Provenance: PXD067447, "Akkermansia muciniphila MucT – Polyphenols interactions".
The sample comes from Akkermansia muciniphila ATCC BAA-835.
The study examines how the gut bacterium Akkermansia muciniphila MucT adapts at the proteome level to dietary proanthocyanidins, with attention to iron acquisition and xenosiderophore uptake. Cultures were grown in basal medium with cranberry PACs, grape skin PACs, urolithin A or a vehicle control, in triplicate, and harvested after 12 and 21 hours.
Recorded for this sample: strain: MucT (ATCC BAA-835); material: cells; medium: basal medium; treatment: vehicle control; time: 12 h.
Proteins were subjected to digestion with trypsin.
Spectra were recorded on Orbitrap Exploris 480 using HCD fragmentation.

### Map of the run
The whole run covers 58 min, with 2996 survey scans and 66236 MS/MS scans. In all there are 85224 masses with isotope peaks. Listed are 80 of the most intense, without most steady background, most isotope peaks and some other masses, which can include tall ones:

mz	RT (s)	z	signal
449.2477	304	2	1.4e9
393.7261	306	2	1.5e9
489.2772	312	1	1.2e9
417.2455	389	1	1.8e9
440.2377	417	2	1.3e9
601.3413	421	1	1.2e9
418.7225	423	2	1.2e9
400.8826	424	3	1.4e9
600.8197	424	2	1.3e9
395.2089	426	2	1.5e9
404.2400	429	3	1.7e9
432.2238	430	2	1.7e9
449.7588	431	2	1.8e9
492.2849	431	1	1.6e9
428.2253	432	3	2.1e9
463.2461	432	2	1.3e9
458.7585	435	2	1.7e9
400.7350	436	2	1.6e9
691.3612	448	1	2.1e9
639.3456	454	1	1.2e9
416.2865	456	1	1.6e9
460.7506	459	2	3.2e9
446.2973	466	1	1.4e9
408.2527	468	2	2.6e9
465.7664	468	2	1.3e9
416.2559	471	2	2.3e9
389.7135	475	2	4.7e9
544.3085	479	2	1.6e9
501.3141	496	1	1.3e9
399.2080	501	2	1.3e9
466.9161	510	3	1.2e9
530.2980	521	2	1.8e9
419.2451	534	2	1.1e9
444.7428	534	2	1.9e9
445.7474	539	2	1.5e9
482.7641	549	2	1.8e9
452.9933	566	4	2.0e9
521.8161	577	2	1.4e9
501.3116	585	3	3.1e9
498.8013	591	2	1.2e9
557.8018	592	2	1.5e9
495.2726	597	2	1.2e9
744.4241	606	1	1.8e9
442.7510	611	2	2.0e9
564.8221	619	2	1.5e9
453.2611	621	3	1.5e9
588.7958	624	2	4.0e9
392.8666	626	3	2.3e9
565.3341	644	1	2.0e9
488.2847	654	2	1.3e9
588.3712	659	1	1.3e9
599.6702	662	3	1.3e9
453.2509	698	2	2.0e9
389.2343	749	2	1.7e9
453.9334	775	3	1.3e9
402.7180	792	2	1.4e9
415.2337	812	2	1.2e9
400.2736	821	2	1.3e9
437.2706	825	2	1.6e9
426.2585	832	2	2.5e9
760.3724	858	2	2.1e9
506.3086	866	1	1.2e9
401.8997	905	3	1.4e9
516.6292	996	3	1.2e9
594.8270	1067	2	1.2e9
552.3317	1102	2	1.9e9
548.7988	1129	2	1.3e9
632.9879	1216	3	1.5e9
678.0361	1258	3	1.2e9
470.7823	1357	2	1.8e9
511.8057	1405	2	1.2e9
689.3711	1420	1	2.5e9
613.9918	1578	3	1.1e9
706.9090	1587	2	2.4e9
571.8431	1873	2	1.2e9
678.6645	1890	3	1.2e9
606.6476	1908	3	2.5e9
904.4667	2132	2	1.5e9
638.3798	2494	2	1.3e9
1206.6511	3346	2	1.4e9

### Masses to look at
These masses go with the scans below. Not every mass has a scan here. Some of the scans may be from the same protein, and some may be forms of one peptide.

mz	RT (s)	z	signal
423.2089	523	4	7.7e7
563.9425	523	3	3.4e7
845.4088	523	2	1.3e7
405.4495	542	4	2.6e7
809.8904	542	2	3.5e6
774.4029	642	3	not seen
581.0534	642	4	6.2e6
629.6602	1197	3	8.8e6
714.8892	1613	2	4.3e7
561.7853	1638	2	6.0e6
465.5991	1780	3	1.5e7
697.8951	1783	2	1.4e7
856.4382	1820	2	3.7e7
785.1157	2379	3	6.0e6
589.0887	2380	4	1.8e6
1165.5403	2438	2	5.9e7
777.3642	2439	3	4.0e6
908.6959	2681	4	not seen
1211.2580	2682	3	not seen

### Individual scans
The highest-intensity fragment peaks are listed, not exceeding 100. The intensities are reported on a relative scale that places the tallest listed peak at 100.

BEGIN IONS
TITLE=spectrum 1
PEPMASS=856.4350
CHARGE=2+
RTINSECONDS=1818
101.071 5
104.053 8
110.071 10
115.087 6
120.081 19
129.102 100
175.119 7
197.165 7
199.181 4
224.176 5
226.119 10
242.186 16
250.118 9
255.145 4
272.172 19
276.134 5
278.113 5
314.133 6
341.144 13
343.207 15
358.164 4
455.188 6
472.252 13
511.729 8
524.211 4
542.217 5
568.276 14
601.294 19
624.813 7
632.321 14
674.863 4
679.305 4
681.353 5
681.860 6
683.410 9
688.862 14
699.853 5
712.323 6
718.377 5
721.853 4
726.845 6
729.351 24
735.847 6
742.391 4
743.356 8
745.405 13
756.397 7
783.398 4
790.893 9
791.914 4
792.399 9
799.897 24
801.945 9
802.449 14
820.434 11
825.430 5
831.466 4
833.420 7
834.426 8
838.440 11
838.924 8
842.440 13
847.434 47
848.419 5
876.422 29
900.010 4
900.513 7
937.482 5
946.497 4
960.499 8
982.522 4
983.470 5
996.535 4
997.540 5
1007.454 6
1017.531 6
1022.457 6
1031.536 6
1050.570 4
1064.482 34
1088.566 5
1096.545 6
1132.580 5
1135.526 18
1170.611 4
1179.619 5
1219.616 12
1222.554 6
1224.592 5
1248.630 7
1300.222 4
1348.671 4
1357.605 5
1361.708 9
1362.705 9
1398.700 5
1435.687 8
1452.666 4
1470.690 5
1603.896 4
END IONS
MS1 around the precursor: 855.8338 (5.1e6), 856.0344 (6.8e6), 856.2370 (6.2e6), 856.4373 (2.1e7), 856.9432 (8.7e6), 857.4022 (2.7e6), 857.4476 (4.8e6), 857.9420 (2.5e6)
Matched peaks:
937.48: y8
1050.57: y9 +L
1398.70: y13
699.85: y13^2
756.40: y14^2 +L
791.91: y15^2 +A
783.40: b15^2
129.10: y1-H2O
1179.62: y10-H2O
601.29: b12-NH3^2
847.43: parent-H2O^2
120.08: immonium F
Possible sequences:
#1 EALGGSFLETGREAFK - 90%
Likely also present: KLPSGVTQEGHEIILPVKISGTPESPQDNSAGMFQEEAPR [z=5] - y1 175.12, b2 242.19, y2 272.17, y3 343.21, y4 472.25, b7 683.41, y6 729.35, y7 876.42, y9 1064.48, y10 1135.53, y11 1222.55

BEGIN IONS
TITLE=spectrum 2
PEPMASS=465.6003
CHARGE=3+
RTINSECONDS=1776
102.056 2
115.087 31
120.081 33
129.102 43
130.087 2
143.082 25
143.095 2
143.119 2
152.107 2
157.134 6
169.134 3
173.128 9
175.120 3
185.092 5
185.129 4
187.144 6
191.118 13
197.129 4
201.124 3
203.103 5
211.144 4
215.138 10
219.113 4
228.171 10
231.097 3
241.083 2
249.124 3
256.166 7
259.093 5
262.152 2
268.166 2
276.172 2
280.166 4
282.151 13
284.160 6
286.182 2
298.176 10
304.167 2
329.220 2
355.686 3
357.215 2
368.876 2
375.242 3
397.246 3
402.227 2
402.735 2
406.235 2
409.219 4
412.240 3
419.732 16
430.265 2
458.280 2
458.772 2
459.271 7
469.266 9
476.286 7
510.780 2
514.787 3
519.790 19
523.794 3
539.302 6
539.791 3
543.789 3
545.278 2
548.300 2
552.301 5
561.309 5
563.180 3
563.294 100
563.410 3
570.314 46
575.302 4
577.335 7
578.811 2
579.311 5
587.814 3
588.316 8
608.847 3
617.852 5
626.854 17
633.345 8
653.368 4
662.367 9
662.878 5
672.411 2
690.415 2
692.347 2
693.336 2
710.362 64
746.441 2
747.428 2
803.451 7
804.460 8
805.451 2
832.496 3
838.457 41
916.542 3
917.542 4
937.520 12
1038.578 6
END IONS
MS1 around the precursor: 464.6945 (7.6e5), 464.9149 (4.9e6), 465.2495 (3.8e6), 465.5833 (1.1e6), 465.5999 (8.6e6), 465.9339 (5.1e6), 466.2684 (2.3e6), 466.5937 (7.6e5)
Matched peaks:
175.12: y1 +R
262.15: y2 +S
409.22: y3 +F
563.29: y5 +PG
282.15: y5^2
710.36: y6 +F
355.69: y6^2
838.46: y7 +K
419.73: y7^2
937.52: y8 +V
469.27: y8^2
1038.58: y9 +T
519.79: y9^2
570.31: y10^2 +T
626.85: y11^2 +L
143.08: b2 +AA
256.17: b3 +L
357.22: b4 +T
832.50: b8
545.28: y5-H2O
692.35: y6-H2O
693.34: y6-NH3
510.78: y9-H2O^2
561.31: y10-H2O^2
617.85: y11-H2O^2
653.37: y12-H2O^2
115.09: a2
228.17: a3
329.22: a4
157.13: int AL-CO
173.13: int TV-CO
185.09: int TT-H2O
185.13: int AL
187.14: int LT-CO
197.13: int LT-H2O
201.12: int TV
203.10: int TT
215.14: int LT
276.17: int KF
375.24: int VKF
430.27: int TTVK
476.29: int TVKF
120.08: immonium F
Possible sequences:
#1 AALTTVKFPGFSR - 99%

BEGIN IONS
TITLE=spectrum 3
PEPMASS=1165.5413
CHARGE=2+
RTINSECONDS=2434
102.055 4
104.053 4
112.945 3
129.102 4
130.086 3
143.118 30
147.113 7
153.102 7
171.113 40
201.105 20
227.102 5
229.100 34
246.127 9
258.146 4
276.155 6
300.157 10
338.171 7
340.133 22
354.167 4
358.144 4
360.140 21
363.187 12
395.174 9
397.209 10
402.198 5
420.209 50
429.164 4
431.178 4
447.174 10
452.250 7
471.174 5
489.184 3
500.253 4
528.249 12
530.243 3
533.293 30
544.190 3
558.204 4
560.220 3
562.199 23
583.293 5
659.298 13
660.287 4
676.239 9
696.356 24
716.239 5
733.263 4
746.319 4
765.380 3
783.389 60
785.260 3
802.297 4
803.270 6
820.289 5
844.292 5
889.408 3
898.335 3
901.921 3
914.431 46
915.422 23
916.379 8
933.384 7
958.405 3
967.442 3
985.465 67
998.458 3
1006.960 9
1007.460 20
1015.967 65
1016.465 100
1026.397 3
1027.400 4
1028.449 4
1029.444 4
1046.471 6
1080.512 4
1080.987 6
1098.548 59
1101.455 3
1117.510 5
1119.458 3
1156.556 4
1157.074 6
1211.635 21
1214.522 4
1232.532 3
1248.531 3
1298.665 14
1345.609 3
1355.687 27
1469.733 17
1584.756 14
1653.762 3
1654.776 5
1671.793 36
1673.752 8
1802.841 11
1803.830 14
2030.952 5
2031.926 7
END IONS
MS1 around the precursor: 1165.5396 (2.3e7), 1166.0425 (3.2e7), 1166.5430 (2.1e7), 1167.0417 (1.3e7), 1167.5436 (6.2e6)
Matched peaks:
147.11: y1 +K
276.16: y2 +E
363.19: y3 +S
420.21: y4 +G
533.29: y5 +L
696.36: y6 +Y
783.39: y7 +S
914.43: y8 +M
985.47: y9 +A
1098.55: y10 +L
1211.64: y11 +I
1298.67: y12 +S
1355.69: y13 +G
1469.73: y14 +N
1584.76: y15 +D
1671.79: y16 +S
1802.84: y17 +M
901.92: y17^2
967.44: y18^2 +M
1015.97: y19^2 +P
171.11: b2 +AV
300.16: b3 +E
397.21: b4 +P
528.25: b5 +M
746.32: b7 +MS
1232.53: b12
1345.61: b13 +L
129.10: y1-H2O
130.09: y1-NH3
258.15: y2-H2O
402.20: y4-H2O
765.38: y7-H2O
1653.76: y16-H2O
1654.78: y16-NH3
1006.96: y19-H2O^2
1007.46: y19-NH3^2
153.10: b2-H2O
1214.52: b12-H2O
143.12: a2
500.25: a5
201.11: int PM-CO
227.10: int EP
229.10: int PM
340.13: int EPM-H2O
358.14: int EPM
360.14: int PMM
447.17: int PMMS
489.18: int EPMM
562.20: int PMMSD
676.24: int PMMSDN
102.06: immonium E
104.05: immonium M
1016.47: y19^2 M+1
1803.83: y17 M+1
Possible sequences:
#1 AVEPMMSDNGSILAMSYLGSEK - 99%

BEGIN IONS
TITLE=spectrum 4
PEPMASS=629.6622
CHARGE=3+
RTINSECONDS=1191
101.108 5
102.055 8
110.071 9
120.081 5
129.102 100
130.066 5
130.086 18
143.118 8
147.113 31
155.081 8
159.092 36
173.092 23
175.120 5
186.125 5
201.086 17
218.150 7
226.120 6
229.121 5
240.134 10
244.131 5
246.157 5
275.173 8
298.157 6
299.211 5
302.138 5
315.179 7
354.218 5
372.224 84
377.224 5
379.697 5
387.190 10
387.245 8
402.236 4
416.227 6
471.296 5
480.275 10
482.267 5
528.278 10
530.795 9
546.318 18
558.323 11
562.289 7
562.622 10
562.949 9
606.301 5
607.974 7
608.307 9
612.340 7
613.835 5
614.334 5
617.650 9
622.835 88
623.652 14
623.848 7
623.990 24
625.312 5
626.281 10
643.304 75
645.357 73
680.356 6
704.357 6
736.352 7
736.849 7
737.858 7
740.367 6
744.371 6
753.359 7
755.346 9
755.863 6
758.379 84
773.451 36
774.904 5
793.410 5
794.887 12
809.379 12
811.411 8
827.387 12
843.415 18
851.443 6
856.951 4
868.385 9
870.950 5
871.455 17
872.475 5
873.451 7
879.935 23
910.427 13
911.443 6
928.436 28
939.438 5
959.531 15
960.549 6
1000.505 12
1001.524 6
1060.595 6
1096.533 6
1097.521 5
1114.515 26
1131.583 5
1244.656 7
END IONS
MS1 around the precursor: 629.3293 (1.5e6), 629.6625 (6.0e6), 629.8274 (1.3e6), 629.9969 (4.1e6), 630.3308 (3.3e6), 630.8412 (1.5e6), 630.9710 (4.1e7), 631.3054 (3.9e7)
Matched peaks:
147.11: y1 +K
218.15: y2 +A
275.17: y3 +G
372.22: y4 +P
471.30: y5 +V
558.32: y6 +S
645.36: y7 +S
773.45: y8 +K
959.53: y9 +W
480.28: y9^2
1060.60: y10 +T
530.80: y10^2
1244.66: y12 +PS
622.84: y12^2
680.36: y13^2 +D
737.86: y14^2 +D
794.89: y15^2 +N
851.44: y16^2 +I
879.94: y17^2 +G
186.13: b2 +KG
299.21: b3 +I
528.28: b5 +ND
643.30: b6 +D
740.37: b7 +P
827.39: b8 +S
928.44: b9 +T
1114.52: b10 +W
758.38: b14^2
129.10: y1-H2O
130.09: y1-NH3
613.84: y12-H2O^2
614.33: y12-NH3^2
626.28: b6-NH3
809.38: b8-H2O
910.43: b9-H2O
101.11: a1
623.65: parent-H2O^3
623.99: parent-NH3^3
155.08: int PG
226.12: int PGA
315.18: int WK
402.24: int KSSV
416.23: int TWK
159.09: immonium W
Possible sequences:
#1 KGINDDPSTWKSSVPGAK - 99%

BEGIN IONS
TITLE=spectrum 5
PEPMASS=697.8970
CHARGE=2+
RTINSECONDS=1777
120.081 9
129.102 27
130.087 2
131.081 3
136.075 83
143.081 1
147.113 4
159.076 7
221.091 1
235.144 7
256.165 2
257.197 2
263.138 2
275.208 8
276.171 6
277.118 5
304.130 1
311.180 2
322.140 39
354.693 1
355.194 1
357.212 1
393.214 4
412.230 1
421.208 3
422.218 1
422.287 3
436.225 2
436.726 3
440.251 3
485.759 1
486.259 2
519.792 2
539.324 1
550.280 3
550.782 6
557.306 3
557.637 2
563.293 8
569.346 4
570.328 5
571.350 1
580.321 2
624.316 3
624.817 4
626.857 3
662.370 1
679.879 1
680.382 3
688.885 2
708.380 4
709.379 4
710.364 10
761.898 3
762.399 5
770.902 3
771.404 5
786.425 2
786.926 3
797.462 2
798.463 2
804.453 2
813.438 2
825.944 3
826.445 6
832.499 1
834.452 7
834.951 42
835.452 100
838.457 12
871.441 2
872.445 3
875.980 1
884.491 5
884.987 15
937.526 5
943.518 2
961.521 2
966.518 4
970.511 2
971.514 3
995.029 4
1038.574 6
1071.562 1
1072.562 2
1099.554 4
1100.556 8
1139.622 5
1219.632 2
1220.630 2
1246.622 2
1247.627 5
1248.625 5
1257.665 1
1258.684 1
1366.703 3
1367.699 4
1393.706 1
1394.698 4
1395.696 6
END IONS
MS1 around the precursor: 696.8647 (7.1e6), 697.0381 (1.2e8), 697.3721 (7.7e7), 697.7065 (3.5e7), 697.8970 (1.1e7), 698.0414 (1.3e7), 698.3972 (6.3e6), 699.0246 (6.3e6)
Same neutral mass as scan 2, at another charge and at about the same time. Shared peaks include scan 2's b8, y5, y6, y7, y8, y9, y9^2 and y11^2.
Matched peaks:
563.29: y5
710.36: y6 +F
838.46: y7 +K
937.53: y8 +V
1038.57: y9 +T
519.79: y9^2
1139.62: y10 +T
626.86: y11^2 +L
662.37: y12^2 +A
143.08: b2 +AA
256.17: b3 +L
357.21: b4 +T
832.50: b8
440.25: b5-H2O
539.32: b6-H2O
688.89: parent-H2O^2
120.08: immonium F
Possible sequences:
#1 AALTTVKFPGFSR - 90%

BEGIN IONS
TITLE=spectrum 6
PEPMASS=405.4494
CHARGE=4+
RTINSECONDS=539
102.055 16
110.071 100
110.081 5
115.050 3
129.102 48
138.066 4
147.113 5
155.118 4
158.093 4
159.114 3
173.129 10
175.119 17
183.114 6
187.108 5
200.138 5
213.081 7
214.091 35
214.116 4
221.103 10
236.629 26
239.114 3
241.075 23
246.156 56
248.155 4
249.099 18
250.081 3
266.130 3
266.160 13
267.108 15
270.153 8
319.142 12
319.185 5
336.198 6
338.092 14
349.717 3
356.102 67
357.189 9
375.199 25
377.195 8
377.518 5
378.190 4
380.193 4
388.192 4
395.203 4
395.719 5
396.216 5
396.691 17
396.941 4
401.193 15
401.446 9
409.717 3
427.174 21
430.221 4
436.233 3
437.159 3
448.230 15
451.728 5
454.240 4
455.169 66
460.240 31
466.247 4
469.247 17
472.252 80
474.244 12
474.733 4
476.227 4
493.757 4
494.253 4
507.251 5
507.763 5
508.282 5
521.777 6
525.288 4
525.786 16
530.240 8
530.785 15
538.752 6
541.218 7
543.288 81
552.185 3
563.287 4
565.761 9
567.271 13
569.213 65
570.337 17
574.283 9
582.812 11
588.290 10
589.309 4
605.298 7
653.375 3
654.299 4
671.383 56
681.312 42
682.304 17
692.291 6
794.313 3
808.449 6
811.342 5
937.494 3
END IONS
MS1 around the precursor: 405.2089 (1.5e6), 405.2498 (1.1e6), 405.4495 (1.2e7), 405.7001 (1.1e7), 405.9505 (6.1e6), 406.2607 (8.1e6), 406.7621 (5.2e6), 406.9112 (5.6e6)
Matched peaks:
175.12: y1 +R
246.16: y2 +A
375.20: y3 +E
472.25: y4 +P
236.63: y4^2
543.29: y5 +A
671.38: y6 +K
336.20: y6^2
808.45: y7 +H
270.15: y7^3
937.49: y8 +E
469.25: y8^2
525.79: y9^2 +I
582.81: y10^2 +N
460.24: y12^3 +DV
241.08: b2 +HC
356.10: b3 +D
455.17: b4 +V
569.21: b5 +N
682.30: b6 +I
811.34: b7 +E
538.75: b9^2 +HK
158.09: y1-NH3
357.19: y3-H2O
454.24: y4-H2O
653.38: y6-H2O
395.72: y7-H2O^2
396.22: y7-NH3^2
338.09: b3-H2O
437.16: b4-H2O
552.19: b5-NH3
794.31: b7-NH3
530.24: b9-NH3^2
565.76: b10-NH3^2
213.08: a2
427.17: a4
541.22: a5
654.30: a6
401.19: parent-NH3^4
200.14: int KA
239.11: int EH-CO
249.10: int EH-H2O
266.16: int HK
267.11: int EH
377.20: int EHK-H2O
380.19: int IEH
395.20: int EHK
102.06: immonium E
110.07: immonium H
401.45: parent-NH3^4 M+1
Possible sequences:
#1 HCDVNIEHKAPEAR - 99%

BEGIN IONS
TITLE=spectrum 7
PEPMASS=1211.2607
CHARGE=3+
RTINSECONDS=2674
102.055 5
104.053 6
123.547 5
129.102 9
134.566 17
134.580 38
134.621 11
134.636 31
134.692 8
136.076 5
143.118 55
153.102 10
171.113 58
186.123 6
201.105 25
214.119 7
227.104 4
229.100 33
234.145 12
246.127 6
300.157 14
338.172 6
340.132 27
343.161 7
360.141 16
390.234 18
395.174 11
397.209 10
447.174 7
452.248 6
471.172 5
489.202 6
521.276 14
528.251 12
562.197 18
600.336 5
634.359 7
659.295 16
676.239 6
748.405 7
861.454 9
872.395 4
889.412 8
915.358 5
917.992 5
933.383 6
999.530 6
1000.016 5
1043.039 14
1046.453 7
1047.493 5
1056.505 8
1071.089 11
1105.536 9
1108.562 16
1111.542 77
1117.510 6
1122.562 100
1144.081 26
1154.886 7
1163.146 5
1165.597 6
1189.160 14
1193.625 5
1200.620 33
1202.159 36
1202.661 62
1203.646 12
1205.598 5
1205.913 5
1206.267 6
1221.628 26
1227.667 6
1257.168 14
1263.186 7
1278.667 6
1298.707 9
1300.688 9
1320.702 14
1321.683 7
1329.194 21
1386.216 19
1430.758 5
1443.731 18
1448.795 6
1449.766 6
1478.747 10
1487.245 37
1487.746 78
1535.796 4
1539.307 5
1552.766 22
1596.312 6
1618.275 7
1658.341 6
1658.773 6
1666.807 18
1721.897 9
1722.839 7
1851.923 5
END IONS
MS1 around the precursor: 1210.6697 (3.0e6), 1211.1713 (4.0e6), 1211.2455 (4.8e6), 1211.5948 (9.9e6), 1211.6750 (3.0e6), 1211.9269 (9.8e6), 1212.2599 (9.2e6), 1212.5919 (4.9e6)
Compared with scan 3, the neutral mass is about 1301.69 Da heavier. Recurring here: scan 3's b2, b3, b4 and b5. Moved by the same mass, divided by the ion's charge: scan 3's y1 to 1448.80 (y13 here), y4 to 1721.90 (y16 here), y17^2 to 1552.77 (y29^2 here), y18^2 to 1618.28 (y30^2 here), y19^2 to 1666.81 (y31^2 here).
Matched peaks:
234.15: y2 +SK
390.23: y4 +GV
521.28: y5 +M
634.36: y6 +L
748.41: y7 +N
1122.56: y10 +PNY
1221.63: y11 +V
1320.70: y12 +V
1448.80: y13 +K
1721.90: y16 +GSE
861.45: y16^2
917.99: y17^2 +L
999.53: y18^2 +Y
1043.04: y19^2 +S
1108.56: y20^2 +M
1144.08: y21^2 +A
1200.62: y22^2 +L
1257.17: y23^2 +I
1300.69: y24^2 +S
1329.19: y25^2 +G
1386.22: y26^2 +N
1443.73: y27^2 +D
1487.25: y28^2 +S
1552.77: y29^2 +M
1618.28: y30^2 +M
1666.81: y31^2 +P
1111.54: y31^3
171.11: b2 +AV
300.16: b3 +E
397.21: b4 +P
528.25: b5 +M
659.30: b6 +M
129.10: y1-H2O
1105.54: y10-NH3
1478.75: y28-NH3^2
1722.84: y32-NH3^2
153.10: b2-H2O
143.12: a2
1205.60: parent-NH3^3
201.11: int PM-CO
227.10: int EP
229.10: int PM
360.14: int PMM
447.17: int PMMS
102.06: immonium E
104.05: immonium M
136.08: immonium Y
1487.75: y28^2 M+1
Possible sequences:
#1 AVEPMMSDNGSILAMSYLGSEKVVPNYNLMGVSK - 99%

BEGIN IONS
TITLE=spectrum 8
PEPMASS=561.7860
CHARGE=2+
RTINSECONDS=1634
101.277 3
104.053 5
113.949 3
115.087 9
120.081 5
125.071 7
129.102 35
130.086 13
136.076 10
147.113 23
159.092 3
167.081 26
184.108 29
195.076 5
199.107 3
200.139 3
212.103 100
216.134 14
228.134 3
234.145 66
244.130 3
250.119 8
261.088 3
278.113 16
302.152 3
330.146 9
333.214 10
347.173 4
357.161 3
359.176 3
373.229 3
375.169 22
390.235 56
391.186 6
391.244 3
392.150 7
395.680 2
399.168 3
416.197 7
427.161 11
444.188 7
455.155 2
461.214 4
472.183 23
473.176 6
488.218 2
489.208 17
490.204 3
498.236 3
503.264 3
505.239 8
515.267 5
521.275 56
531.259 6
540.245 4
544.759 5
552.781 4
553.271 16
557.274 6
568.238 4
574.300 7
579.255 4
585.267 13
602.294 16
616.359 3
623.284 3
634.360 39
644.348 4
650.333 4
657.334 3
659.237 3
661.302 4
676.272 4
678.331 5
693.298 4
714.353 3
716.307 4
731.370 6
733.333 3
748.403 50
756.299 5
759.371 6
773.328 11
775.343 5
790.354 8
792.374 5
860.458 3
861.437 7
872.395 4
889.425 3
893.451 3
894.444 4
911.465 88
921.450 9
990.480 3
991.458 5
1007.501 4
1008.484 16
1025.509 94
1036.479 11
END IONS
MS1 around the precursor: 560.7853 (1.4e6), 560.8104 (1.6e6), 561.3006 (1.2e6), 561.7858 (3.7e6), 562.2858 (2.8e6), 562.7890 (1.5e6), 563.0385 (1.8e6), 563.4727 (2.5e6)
Compared with scan 7, the neutral mass is about 2509.20 Da lighter. Recurring here: that scan's y2, y4, y5, y6 and y7.
Matched peaks:
147.11: y1 +K
234.15: y2 +S
333.21: y3 +V
390.24: y4 +G
521.28: y5 +M
634.36: y6 +L
748.40: y7 +N
911.47: y8 +Y
1025.51: y9 +N
212.10: b2 +PN
375.17: b3 +Y
489.21: b4 +N
602.29: b5 +L
733.33: b6 +M
790.35: b7 +G
889.43: b8 +V
129.10: y1-H2O
130.09: y1-NH3
216.13: y2-H2O
503.26: y5-H2O
731.37: y7-NH3
893.45: y8-H2O
894.44: y8-NH3
1007.50: y9-H2O
1008.48: y9-NH3
195.08: b2-NH3
472.18: b4-NH3
585.27: b5-NH3
716.31: b6-NH3
773.33: b7-NH3
872.40: b8-NH3
184.11: a2
347.17: a3
461.21: a4
574.30: a5
552.78: parent-H2O^2
553.27: parent-NH3^2
200.14: int NL-CO
228.13: int NL
244.13: int GVS
250.12: int NY-CO
278.11: int NY
302.15: int LMG
359.18: int NLM
416.20: int NLMG
505.24: int NYNL
104.05: immonium M
136.08: immonium Y
Possible sequences:
#1 PNYNLMGVSK - 99%

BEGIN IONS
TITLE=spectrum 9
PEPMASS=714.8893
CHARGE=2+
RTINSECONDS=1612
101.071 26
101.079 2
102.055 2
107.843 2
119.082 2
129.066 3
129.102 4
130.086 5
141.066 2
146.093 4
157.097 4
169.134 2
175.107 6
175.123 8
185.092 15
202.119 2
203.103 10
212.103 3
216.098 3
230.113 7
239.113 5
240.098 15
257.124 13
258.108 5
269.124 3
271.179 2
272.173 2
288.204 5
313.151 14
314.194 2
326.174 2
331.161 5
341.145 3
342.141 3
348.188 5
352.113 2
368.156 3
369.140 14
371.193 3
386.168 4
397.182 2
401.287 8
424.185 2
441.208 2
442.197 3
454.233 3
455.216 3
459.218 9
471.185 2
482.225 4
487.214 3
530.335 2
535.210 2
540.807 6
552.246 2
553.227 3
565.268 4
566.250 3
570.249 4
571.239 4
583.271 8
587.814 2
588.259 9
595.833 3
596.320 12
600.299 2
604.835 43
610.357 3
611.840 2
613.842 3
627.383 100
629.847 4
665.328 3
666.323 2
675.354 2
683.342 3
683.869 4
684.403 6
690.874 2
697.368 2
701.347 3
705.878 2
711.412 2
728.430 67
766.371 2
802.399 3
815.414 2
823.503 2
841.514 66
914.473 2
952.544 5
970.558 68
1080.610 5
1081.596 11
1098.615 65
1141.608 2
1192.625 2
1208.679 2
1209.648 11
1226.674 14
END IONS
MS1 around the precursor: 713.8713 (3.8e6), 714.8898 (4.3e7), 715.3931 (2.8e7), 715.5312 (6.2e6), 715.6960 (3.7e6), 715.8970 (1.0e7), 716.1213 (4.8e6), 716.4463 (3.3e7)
Matched peaks:
288.20: y2 +IR
401.29: y3 +L
530.34: y4 +E
627.38: y5 +P
728.43: y6 +T
841.51: y7 +L
970.56: y8 +E
1098.62: y9 +Q
1226.67: y10 +Q
613.84: y10^2
203.10: b2 +TT
331.16: b3 +Q
459.22: b4 +Q
588.26: b5 +E
701.35: b6 +L
802.40: b7 +T
271.18: y2-NH3
610.36: y5-NH3
823.50: y7-H2O
952.54: y8-H2O
1080.61: y9-H2O
1081.60: y9-NH3
540.81: y9-H2O^2
1209.65: y10-NH3
604.84: y10-H2O^2
185.09: b2-H2O
313.15: b3-H2O
441.21: b4-H2O
442.20: b4-NH3
570.25: b5-H2O
571.24: b5-NH3
683.34: b6-H2O
175.11: a2
705.88: parent-H2O^2
202.12: int TQ-CO
212.10: int TQ-H2O
230.11: int TQ
240.10: int QE-H2O
257.12: int QQ
258.11: int QE
368.16: int QQE-H2O
371.19: int QEL
386.17: int QQE
487.21: int TQQE
101.07: immonium Q
102.06: immonium E
Possible sequences:
#1 TTQQELTPELIR - 99%

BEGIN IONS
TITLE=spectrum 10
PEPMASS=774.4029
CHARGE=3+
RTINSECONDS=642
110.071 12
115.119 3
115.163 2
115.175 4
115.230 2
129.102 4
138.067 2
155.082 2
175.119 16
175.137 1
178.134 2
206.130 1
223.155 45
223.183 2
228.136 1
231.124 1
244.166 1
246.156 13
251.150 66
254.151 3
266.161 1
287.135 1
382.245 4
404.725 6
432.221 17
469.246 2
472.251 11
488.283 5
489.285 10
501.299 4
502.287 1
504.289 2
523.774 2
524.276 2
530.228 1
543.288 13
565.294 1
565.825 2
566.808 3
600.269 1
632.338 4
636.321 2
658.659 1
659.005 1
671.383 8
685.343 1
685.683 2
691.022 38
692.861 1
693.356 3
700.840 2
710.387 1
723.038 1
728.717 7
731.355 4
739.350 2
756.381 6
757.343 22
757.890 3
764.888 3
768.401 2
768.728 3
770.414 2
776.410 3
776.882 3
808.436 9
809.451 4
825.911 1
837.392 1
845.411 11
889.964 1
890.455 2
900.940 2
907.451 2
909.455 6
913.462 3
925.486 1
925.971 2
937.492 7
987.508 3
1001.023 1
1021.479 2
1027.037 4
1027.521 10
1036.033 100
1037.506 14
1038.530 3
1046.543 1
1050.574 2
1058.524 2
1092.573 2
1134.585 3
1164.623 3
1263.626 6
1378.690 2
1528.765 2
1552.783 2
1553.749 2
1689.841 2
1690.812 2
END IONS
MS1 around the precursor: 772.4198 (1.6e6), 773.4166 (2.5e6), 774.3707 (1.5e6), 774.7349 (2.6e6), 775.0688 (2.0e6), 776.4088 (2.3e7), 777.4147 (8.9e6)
Relative to scan 6, the neutral mass is about 702.42 Da heavier. Recurring here: scan 6's y1, y2, y4, y5, y6, y7, y8 and y8^2. Shifted by that mass, divided by the ion's charge: scan 6's b3 to 1058.52 (b9 here), b9^2 to 889.96 (b15^2 here).
Matched peaks:
175.12: y1 +R
246.16: y2 +A
472.25: y4 +PE
543.29: y5 +A
671.38: y6 +K
808.44: y7 +H
404.73: y7^2
937.49: y8 +E
469.25: y8^2
1050.57: y9 +I
1164.62: y10 +N
632.34: y11^2 +V
1378.69: y12 +D
1552.78: y13 +C(pam)
776.88: y13^2
1689.84: y14 +H
845.41: y14^2
909.46: y15^2 +K
987.51: y17^2 +GV
1036.03: y18^2 +P
691.02: y18^3
1092.57: y19^2 +L
728.72: y19^3
251.15: b2 +HL
504.29: b5 +PGV
1058.52: b9
636.32: b11^2 +VN
692.86: b12^2 +I
825.91: b14^2 +EH
889.96: b15^2 +K
925.49: b16^2 +A
1038.53: b18^2 +PE
900.94: y15-NH3^2
1027.04: y18-H2O^2
1027.52: y18-NH3^2
223.16: a2
768.40: parent-H2O^3
768.73: parent-NH3^3
155.08: int PG
228.14: int NI
254.15: int PGV
266.16: int KH
382.25: int PGVK
110.07: immonium H
Possible sequences:
#1 HLPGVKHC(pam)DVNIEHKAPEAR - 90%

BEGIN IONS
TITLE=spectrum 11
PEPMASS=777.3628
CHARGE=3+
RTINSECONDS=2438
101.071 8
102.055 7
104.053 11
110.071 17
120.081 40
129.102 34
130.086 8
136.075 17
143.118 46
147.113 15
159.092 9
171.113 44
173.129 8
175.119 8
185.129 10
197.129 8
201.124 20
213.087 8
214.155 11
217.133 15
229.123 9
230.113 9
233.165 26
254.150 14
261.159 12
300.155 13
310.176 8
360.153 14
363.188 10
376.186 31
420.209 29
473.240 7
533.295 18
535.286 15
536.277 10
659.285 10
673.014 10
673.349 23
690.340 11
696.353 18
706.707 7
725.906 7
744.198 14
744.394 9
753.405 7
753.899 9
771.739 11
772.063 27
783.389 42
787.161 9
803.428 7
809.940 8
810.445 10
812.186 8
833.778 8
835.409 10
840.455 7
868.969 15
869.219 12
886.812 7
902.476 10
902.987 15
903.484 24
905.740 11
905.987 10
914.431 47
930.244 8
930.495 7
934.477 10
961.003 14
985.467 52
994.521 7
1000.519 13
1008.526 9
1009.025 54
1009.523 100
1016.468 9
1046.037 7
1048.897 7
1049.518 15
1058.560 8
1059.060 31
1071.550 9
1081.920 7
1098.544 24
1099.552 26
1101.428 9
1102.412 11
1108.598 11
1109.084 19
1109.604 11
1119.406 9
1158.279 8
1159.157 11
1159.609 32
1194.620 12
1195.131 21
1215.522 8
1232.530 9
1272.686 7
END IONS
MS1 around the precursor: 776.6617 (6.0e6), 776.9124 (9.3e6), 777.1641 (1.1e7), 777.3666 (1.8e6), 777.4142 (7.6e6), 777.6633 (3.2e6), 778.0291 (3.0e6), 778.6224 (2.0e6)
Same neutral mass as scan 3, at another charge and at about the same time. The peaks in common include that scan's y3, y4, y5, y6, y7, y8, y9 and y10.
Matched peaks:
147.11: y1 +K
363.19: y3 +SE
420.21: y4 +G
533.30: y5 +L
696.35: y6 +Y
783.39: y7 +S
914.43: y8 +M
985.47: y9 +A
1098.54: y10 +L
171.11: b2 +AV
300.16: b3 +E
659.29: b6 +PMM
1232.53: b12
129.10: y1-H2O
130.09: y1-NH3
1101.43: b11-H2O
1102.41: b11-NH3
143.12: a2
102.06: immonium E
104.05: immonium M
136.08: immonium Y
1099.55: y10 M+1
Possible sequences:
#1 AVEPMMSDNGSILAMSYLGSEK - 99%

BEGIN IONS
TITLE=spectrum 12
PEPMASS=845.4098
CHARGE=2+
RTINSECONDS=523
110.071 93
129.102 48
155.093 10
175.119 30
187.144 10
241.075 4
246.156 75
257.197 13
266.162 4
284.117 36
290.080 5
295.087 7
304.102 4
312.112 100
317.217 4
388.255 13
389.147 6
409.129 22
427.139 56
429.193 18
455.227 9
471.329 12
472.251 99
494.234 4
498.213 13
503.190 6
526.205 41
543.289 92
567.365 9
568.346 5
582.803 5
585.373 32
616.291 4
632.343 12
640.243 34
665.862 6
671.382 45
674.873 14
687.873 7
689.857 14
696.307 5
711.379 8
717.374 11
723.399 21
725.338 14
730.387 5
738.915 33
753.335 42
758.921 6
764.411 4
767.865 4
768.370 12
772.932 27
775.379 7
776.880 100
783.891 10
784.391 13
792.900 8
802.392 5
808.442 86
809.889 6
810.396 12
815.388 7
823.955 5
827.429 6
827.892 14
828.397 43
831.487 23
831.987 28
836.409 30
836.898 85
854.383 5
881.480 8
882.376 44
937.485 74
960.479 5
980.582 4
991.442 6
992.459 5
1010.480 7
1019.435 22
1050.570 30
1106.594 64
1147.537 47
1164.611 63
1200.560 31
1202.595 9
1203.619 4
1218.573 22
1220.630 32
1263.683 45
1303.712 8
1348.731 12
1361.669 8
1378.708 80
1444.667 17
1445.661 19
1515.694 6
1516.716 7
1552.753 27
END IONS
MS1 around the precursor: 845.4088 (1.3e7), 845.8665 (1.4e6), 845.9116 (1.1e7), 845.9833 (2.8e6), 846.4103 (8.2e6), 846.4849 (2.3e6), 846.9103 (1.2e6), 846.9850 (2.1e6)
Relative to scan 6, the neutral mass is about 71.04 Da heavier. Recurring here: scan 6's y1, y2, y4, y5, y6, y7, y8 and y10^2. Moved by the same mass: scan 6's b2 to 312.11, b3 to 427.14, b4 to 526.21, b6 to 753.34, b7 to 882.38.
Matched peaks:
175.12: y1 +R
246.16: y2 +A
472.25: y4 +PE
543.29: y5 +A
671.38: y6 +K
808.44: y7 +H
937.49: y8 +E
1050.57: y9 +I
1164.61: y10 +N
582.80: y10^2
1263.68: y11 +V
632.34: y11^2
1378.71: y12 +D
689.86: y12^2
1552.75: y13 +C(pam)
776.88: y13^2
312.11: b2 +HC(pam)
427.14: b3 +D
526.21: b4 +V
753.34: b6 +NI
882.38: b7 +E
1019.44: b8 +H
1147.54: b9 +K
1218.57: b10 +A
1444.67: b12 +PE
1515.69: b13 +A
455.23: y4-NH3
1361.67: y12-NH3
768.37: y13-NH3^2
409.13: b3-H2O
1200.56: b10-H2O
284.12: a2
498.21: a4
725.34: a6
854.38: a7
991.44: a8
836.41: parent-H2O^2
836.90: parent-NH3^2
266.16: int HK
290.08: int C(pam)D
389.15: int C(pam)DV
494.23: int NIEH
503.19: int C(pam)DVN
110.07: immonium H
1445.66: b12 M+1
Possible sequences:
#1 HC(pam)DVNIEHKAPEAR - 90%

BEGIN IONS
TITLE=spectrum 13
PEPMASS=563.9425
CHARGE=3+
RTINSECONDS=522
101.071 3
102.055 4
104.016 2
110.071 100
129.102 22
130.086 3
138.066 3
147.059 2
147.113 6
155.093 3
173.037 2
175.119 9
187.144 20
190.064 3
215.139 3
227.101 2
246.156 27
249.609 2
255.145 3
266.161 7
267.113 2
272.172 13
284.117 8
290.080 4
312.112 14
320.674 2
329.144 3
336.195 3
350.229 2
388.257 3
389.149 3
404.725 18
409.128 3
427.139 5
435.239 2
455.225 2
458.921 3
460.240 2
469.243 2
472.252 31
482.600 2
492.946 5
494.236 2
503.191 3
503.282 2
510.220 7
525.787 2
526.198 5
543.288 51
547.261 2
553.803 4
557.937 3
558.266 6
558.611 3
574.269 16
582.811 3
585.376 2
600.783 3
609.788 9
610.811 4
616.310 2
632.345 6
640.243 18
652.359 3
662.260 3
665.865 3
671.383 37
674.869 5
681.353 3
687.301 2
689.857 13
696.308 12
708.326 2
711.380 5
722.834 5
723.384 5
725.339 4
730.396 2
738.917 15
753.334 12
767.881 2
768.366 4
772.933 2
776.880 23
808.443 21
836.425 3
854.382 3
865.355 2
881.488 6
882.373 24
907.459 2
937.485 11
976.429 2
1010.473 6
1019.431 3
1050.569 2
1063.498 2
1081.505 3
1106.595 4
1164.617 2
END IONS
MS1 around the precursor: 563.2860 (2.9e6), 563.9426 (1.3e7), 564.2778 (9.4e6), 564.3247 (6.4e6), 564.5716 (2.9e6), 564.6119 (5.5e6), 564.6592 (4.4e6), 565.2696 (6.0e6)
Same neutral mass as scan 12, at another charge and at about the same time. Recurring here: scan 12's y7, y8, y9, y10, y10^2, y11^2, y12^2 and y13^2.
Matched peaks:
175.12: y1 +R
246.16: y2 +A
472.25: y4 +PE
543.29: y5 +A
671.38: y6 +K
336.20: y6^2
808.44: y7 +H
404.73: y7^2
937.49: y8 +E
469.24: y8^2
1050.57: y9 +I
525.79: y9^2
1164.62: y10 +N
582.81: y10^2
632.35: y11^2 +V
689.86: y12^2 +D
776.88: y13^2 +C(pam)
312.11: b2 +HC(pam)
427.14: b3 +D
753.33: b6 +VNI
882.37: b7 +E
1019.43: b8 +H
510.22: b8^2
574.27: b9^2 +K
609.79: b10^2 +A
722.83: b12^2 +PE
455.23: y4-NH3
460.24: y8-H2O^2
767.88: y13-H2O^2
768.37: y13-NH3^2
409.13: b3-H2O
865.36: b7-NH3
600.78: b10-H2O^2
284.12: a2
725.34: a6
854.38: a7
557.94: parent-H2O^3
558.27: parent-NH3^3
227.10: int PE
266.16: int HK
290.08: int C(pam)D
329.14: int DVN
389.15: int C(pam)DV
494.24: int NIEH
503.19: int C(pam)DVN
102.06: immonium E
110.07: immonium H
Possible sequences:
#1 HC(pam)DVNIEHKAPEAR - 90%

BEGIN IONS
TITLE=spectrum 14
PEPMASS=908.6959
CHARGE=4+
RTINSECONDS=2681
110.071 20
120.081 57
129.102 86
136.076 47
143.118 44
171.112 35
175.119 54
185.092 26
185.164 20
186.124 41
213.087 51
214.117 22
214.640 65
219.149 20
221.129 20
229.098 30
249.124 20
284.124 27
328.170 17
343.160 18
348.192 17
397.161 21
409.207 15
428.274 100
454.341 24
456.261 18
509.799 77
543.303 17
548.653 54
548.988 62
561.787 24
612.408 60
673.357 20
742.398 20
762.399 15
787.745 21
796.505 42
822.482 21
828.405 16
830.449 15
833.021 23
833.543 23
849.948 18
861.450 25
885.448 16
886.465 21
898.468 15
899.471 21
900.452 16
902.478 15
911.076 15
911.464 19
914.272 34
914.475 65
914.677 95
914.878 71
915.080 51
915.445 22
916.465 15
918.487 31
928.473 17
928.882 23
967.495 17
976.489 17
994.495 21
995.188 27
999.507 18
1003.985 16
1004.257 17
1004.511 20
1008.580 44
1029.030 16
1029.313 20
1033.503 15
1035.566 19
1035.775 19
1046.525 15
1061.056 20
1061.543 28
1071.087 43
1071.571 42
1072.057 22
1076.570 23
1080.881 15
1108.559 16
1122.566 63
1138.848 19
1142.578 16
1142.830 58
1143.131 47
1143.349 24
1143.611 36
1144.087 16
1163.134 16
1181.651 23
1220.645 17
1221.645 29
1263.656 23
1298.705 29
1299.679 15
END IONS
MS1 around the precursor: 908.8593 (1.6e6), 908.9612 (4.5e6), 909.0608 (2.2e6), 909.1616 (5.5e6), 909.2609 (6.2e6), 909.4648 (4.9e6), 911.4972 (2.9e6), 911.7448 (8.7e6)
Same neutral mass as scan 7, in a different charge state and at about the same time. Shared peaks include that scan's b2, y10, y11, y16^2, y18^2, y20^2 and y21^2.
Matched peaks:
911.46: y8
1122.57: y10 +PN
561.79: y10^2
1221.65: y11 +V
861.45: y16^2
999.51: y18^2 +YL
1108.56: y20^2 +MS
1144.09: y21^2 +A
886.47: y25^3
171.11: b2 +AV
129.10: y1-H2O
143.12: a2
136.08: immonium Y
Possible sequences:
#1 AVEPMMSDNGSILAMSYLGSEKVVPNYNLMGVSK - 90%

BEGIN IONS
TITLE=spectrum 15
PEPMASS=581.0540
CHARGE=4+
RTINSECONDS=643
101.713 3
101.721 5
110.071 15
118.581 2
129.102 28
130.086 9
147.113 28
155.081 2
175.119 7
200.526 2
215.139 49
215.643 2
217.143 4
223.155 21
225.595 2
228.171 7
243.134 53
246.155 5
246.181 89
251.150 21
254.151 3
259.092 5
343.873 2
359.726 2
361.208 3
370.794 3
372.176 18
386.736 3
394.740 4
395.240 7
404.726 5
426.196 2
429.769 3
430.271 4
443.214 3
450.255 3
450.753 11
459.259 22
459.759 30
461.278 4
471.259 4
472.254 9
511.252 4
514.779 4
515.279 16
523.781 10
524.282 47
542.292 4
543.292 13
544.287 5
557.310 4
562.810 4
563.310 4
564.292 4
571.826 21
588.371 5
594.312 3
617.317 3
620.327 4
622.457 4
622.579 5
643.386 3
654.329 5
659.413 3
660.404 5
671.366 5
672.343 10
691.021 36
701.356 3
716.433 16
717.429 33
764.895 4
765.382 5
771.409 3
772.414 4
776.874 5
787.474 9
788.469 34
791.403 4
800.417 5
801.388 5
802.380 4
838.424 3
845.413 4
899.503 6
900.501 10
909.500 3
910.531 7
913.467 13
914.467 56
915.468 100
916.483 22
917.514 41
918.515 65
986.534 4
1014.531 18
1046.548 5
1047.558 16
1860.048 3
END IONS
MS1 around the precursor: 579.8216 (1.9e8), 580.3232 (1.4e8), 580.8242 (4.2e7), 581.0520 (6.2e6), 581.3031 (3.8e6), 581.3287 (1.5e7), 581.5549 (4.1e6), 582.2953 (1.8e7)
Matched peaks:
175.12: y1 +R
246.16: y2 +A
472.25: y4 +PE
543.29: y5 +A
404.73: y7^2 +HK
776.87: y13^2
845.41: y14^2 +H
691.02: y18^3
251.15: b2 +HL
617.32: b16^3
791.40: y7-NH3
916.48: b16-H2O^2
223.16: a2
110.07: immonium H
Possible sequences:
#1 HLPGVKHC(pam)DVNIEHKAPEAR - 35%

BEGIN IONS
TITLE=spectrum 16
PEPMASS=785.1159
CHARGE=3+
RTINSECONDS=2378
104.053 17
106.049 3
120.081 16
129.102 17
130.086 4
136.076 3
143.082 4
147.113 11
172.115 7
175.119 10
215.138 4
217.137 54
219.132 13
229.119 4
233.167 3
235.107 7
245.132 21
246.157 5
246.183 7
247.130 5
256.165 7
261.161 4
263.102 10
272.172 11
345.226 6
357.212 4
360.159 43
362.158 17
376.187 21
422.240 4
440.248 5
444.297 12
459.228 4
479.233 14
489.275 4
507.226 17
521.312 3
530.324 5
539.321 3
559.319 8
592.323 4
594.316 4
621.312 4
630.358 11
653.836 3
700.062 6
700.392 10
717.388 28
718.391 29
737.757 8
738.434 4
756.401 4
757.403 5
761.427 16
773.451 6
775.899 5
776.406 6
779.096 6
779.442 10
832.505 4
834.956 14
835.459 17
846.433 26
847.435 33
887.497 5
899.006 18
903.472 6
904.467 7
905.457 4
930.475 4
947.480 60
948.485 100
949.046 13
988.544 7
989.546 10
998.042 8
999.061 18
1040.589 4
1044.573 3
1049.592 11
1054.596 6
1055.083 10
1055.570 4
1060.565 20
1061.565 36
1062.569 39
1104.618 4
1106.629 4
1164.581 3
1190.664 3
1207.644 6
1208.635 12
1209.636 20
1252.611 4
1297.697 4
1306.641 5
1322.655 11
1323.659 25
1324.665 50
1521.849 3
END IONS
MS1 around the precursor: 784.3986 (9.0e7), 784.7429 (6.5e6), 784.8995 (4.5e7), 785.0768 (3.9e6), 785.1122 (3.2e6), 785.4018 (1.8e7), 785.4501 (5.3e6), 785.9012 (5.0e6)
Against scan 5, the neutral mass is about 958.55 Da heavier. Recurring here: that scan's b2, b3, b4 and b8. Shifted by that mass, divided by the ion's charge: scan 5's y5 to 1521.85 (y14 here), y9^2 to 999.06 (y18^2 here).
Matched peaks:
147.11: y1 +K
246.18: y2 +V
1521.85: y14
761.43: y14^2
834.96: y15^2 +F
899.01: y16^2 +K
999.06: y18^2 +TV
1049.59: y19^2 +T
700.06: y19^3
737.76: y20^3 +L
143.08: b2 +AA
256.17: b3 +L
357.21: b4 +T
832.51: b8
998.04: b19^2
1054.60: b20^2 +L
129.10: y1-H2O
130.09: y1-NH3
1040.59: y19-H2O^2
440.25: b5-H2O
539.32: b6-H2O
887.50: b17-NH3^2
779.10: parent-H2O^3
779.44: parent-NH3^3
120.08: immonium F
700.39: y19^3 M+1
835.46: y15^2 M+1
Possible sequences:
#1 AALTTVKFPGFSRDIVSFGLVK - 90%
Likely also present: MIDFLTESADVVAR [z=2] - y1 175.12, b2 245.13, y2 246.16, y3 345.23, b3 360.16, y4 444.30, b4 507.23, y5 559.32, y6 630.36, y7 717.39, y8 846.43, y9 947.48, y10 1060.57, y12 1322.66

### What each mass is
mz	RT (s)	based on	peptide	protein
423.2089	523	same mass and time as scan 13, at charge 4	HC(pam)DVNIEHKAPEAR	Iron-sulfur cluster carrier protein (B2UP76)
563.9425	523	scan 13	HC(pam)DVNIEHKAPEAR	Iron-sulfur cluster carrier protein (B2UP76)
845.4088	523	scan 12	HC(pam)DVNIEHKAPEAR	Iron-sulfur cluster carrier protein (B2UP76)
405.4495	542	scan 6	HCDVNIEHKAPEAR	Iron-sulfur cluster carrier protein (B2UP76)
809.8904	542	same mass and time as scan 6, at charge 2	HCDVNIEHKAPEAR	Iron-sulfur cluster carrier protein (B2UP76)
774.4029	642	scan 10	HLPGVKHC(pam)DVNIEHKAPEAR	Iron-sulfur cluster carrier protein (B2UP76)
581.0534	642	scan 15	HLPGVKHC(pam)DVNIEHKAPEAR (only a guess)	Iron-sulfur cluster carrier protein (B2UP76), if the peptide is right
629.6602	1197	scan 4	KGINDDPSTWKSSVPGAK	Iron-sulfur cluster carrier protein (B2UP76)
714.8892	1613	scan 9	TTQQELTPELIR	Iron-sulfur cluster carrier protein (B2UP76)
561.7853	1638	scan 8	PNYNLMGVSK	Enoyl-[acyl-carrier-protein] reductase [NADH] (B2UM18)
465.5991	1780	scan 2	AALTTVKFPGFSR	Iron-sulfur cluster carrier protein (B2UP76)
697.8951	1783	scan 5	AALTTVKFPGFSR	Iron-sulfur cluster carrier protein (B2UP76)
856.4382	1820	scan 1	EALGGSFLETGREAFK	Enoyl-[acyl-carrier-protein] reductase [NADH] (B2UM18)
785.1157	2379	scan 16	AALTTVKFPGFSRDIVSFGLVK	Iron-sulfur cluster carrier protein (B2UP76)
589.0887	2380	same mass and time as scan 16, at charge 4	AALTTVKFPGFSRDIVSFGLVK	Iron-sulfur cluster carrier protein (B2UP76)
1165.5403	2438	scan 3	AVEPMMSDNGSILAMSYLGSEK	Enoyl-[acyl-carrier-protein] reductase [NADH] (B2UM18)
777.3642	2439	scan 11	AVEPMMSDNGSILAMSYLGSEK	Enoyl-[acyl-carrier-protein] reductase [NADH] (B2UM18)
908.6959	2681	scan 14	AVEPMMSDNGSILAMSYLGSEKVVPNYNLMGVSK	Enoyl-[acyl-carrier-protein] reductase [NADH] (B2UM18)
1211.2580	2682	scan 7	AVEPMMSDNGSILAMSYLGSEKVVPNYNLMGVSK	Enoyl-[acyl-carrier-protein] reductase [NADH] (B2UM18)

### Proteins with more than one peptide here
- Scans 1, 3, 7, 8, 11 and 14: 4 peptides of Enoyl-[acyl-carrier-protein] reductase [NADH] (Amuc_1642, B2UM18). These scans cover residues 102-117 and 133-166 of its 260 residues.
- Scans 2, 4, 5, 6, 9, 10, 12, 13 and 16: 6 peptides of Iron-sulfur cluster carrier protein (Amuc_2037, B2UP76). These scans cover residues 2-35 and 72-109 of its 358 residues. Scan 15 may belong here too.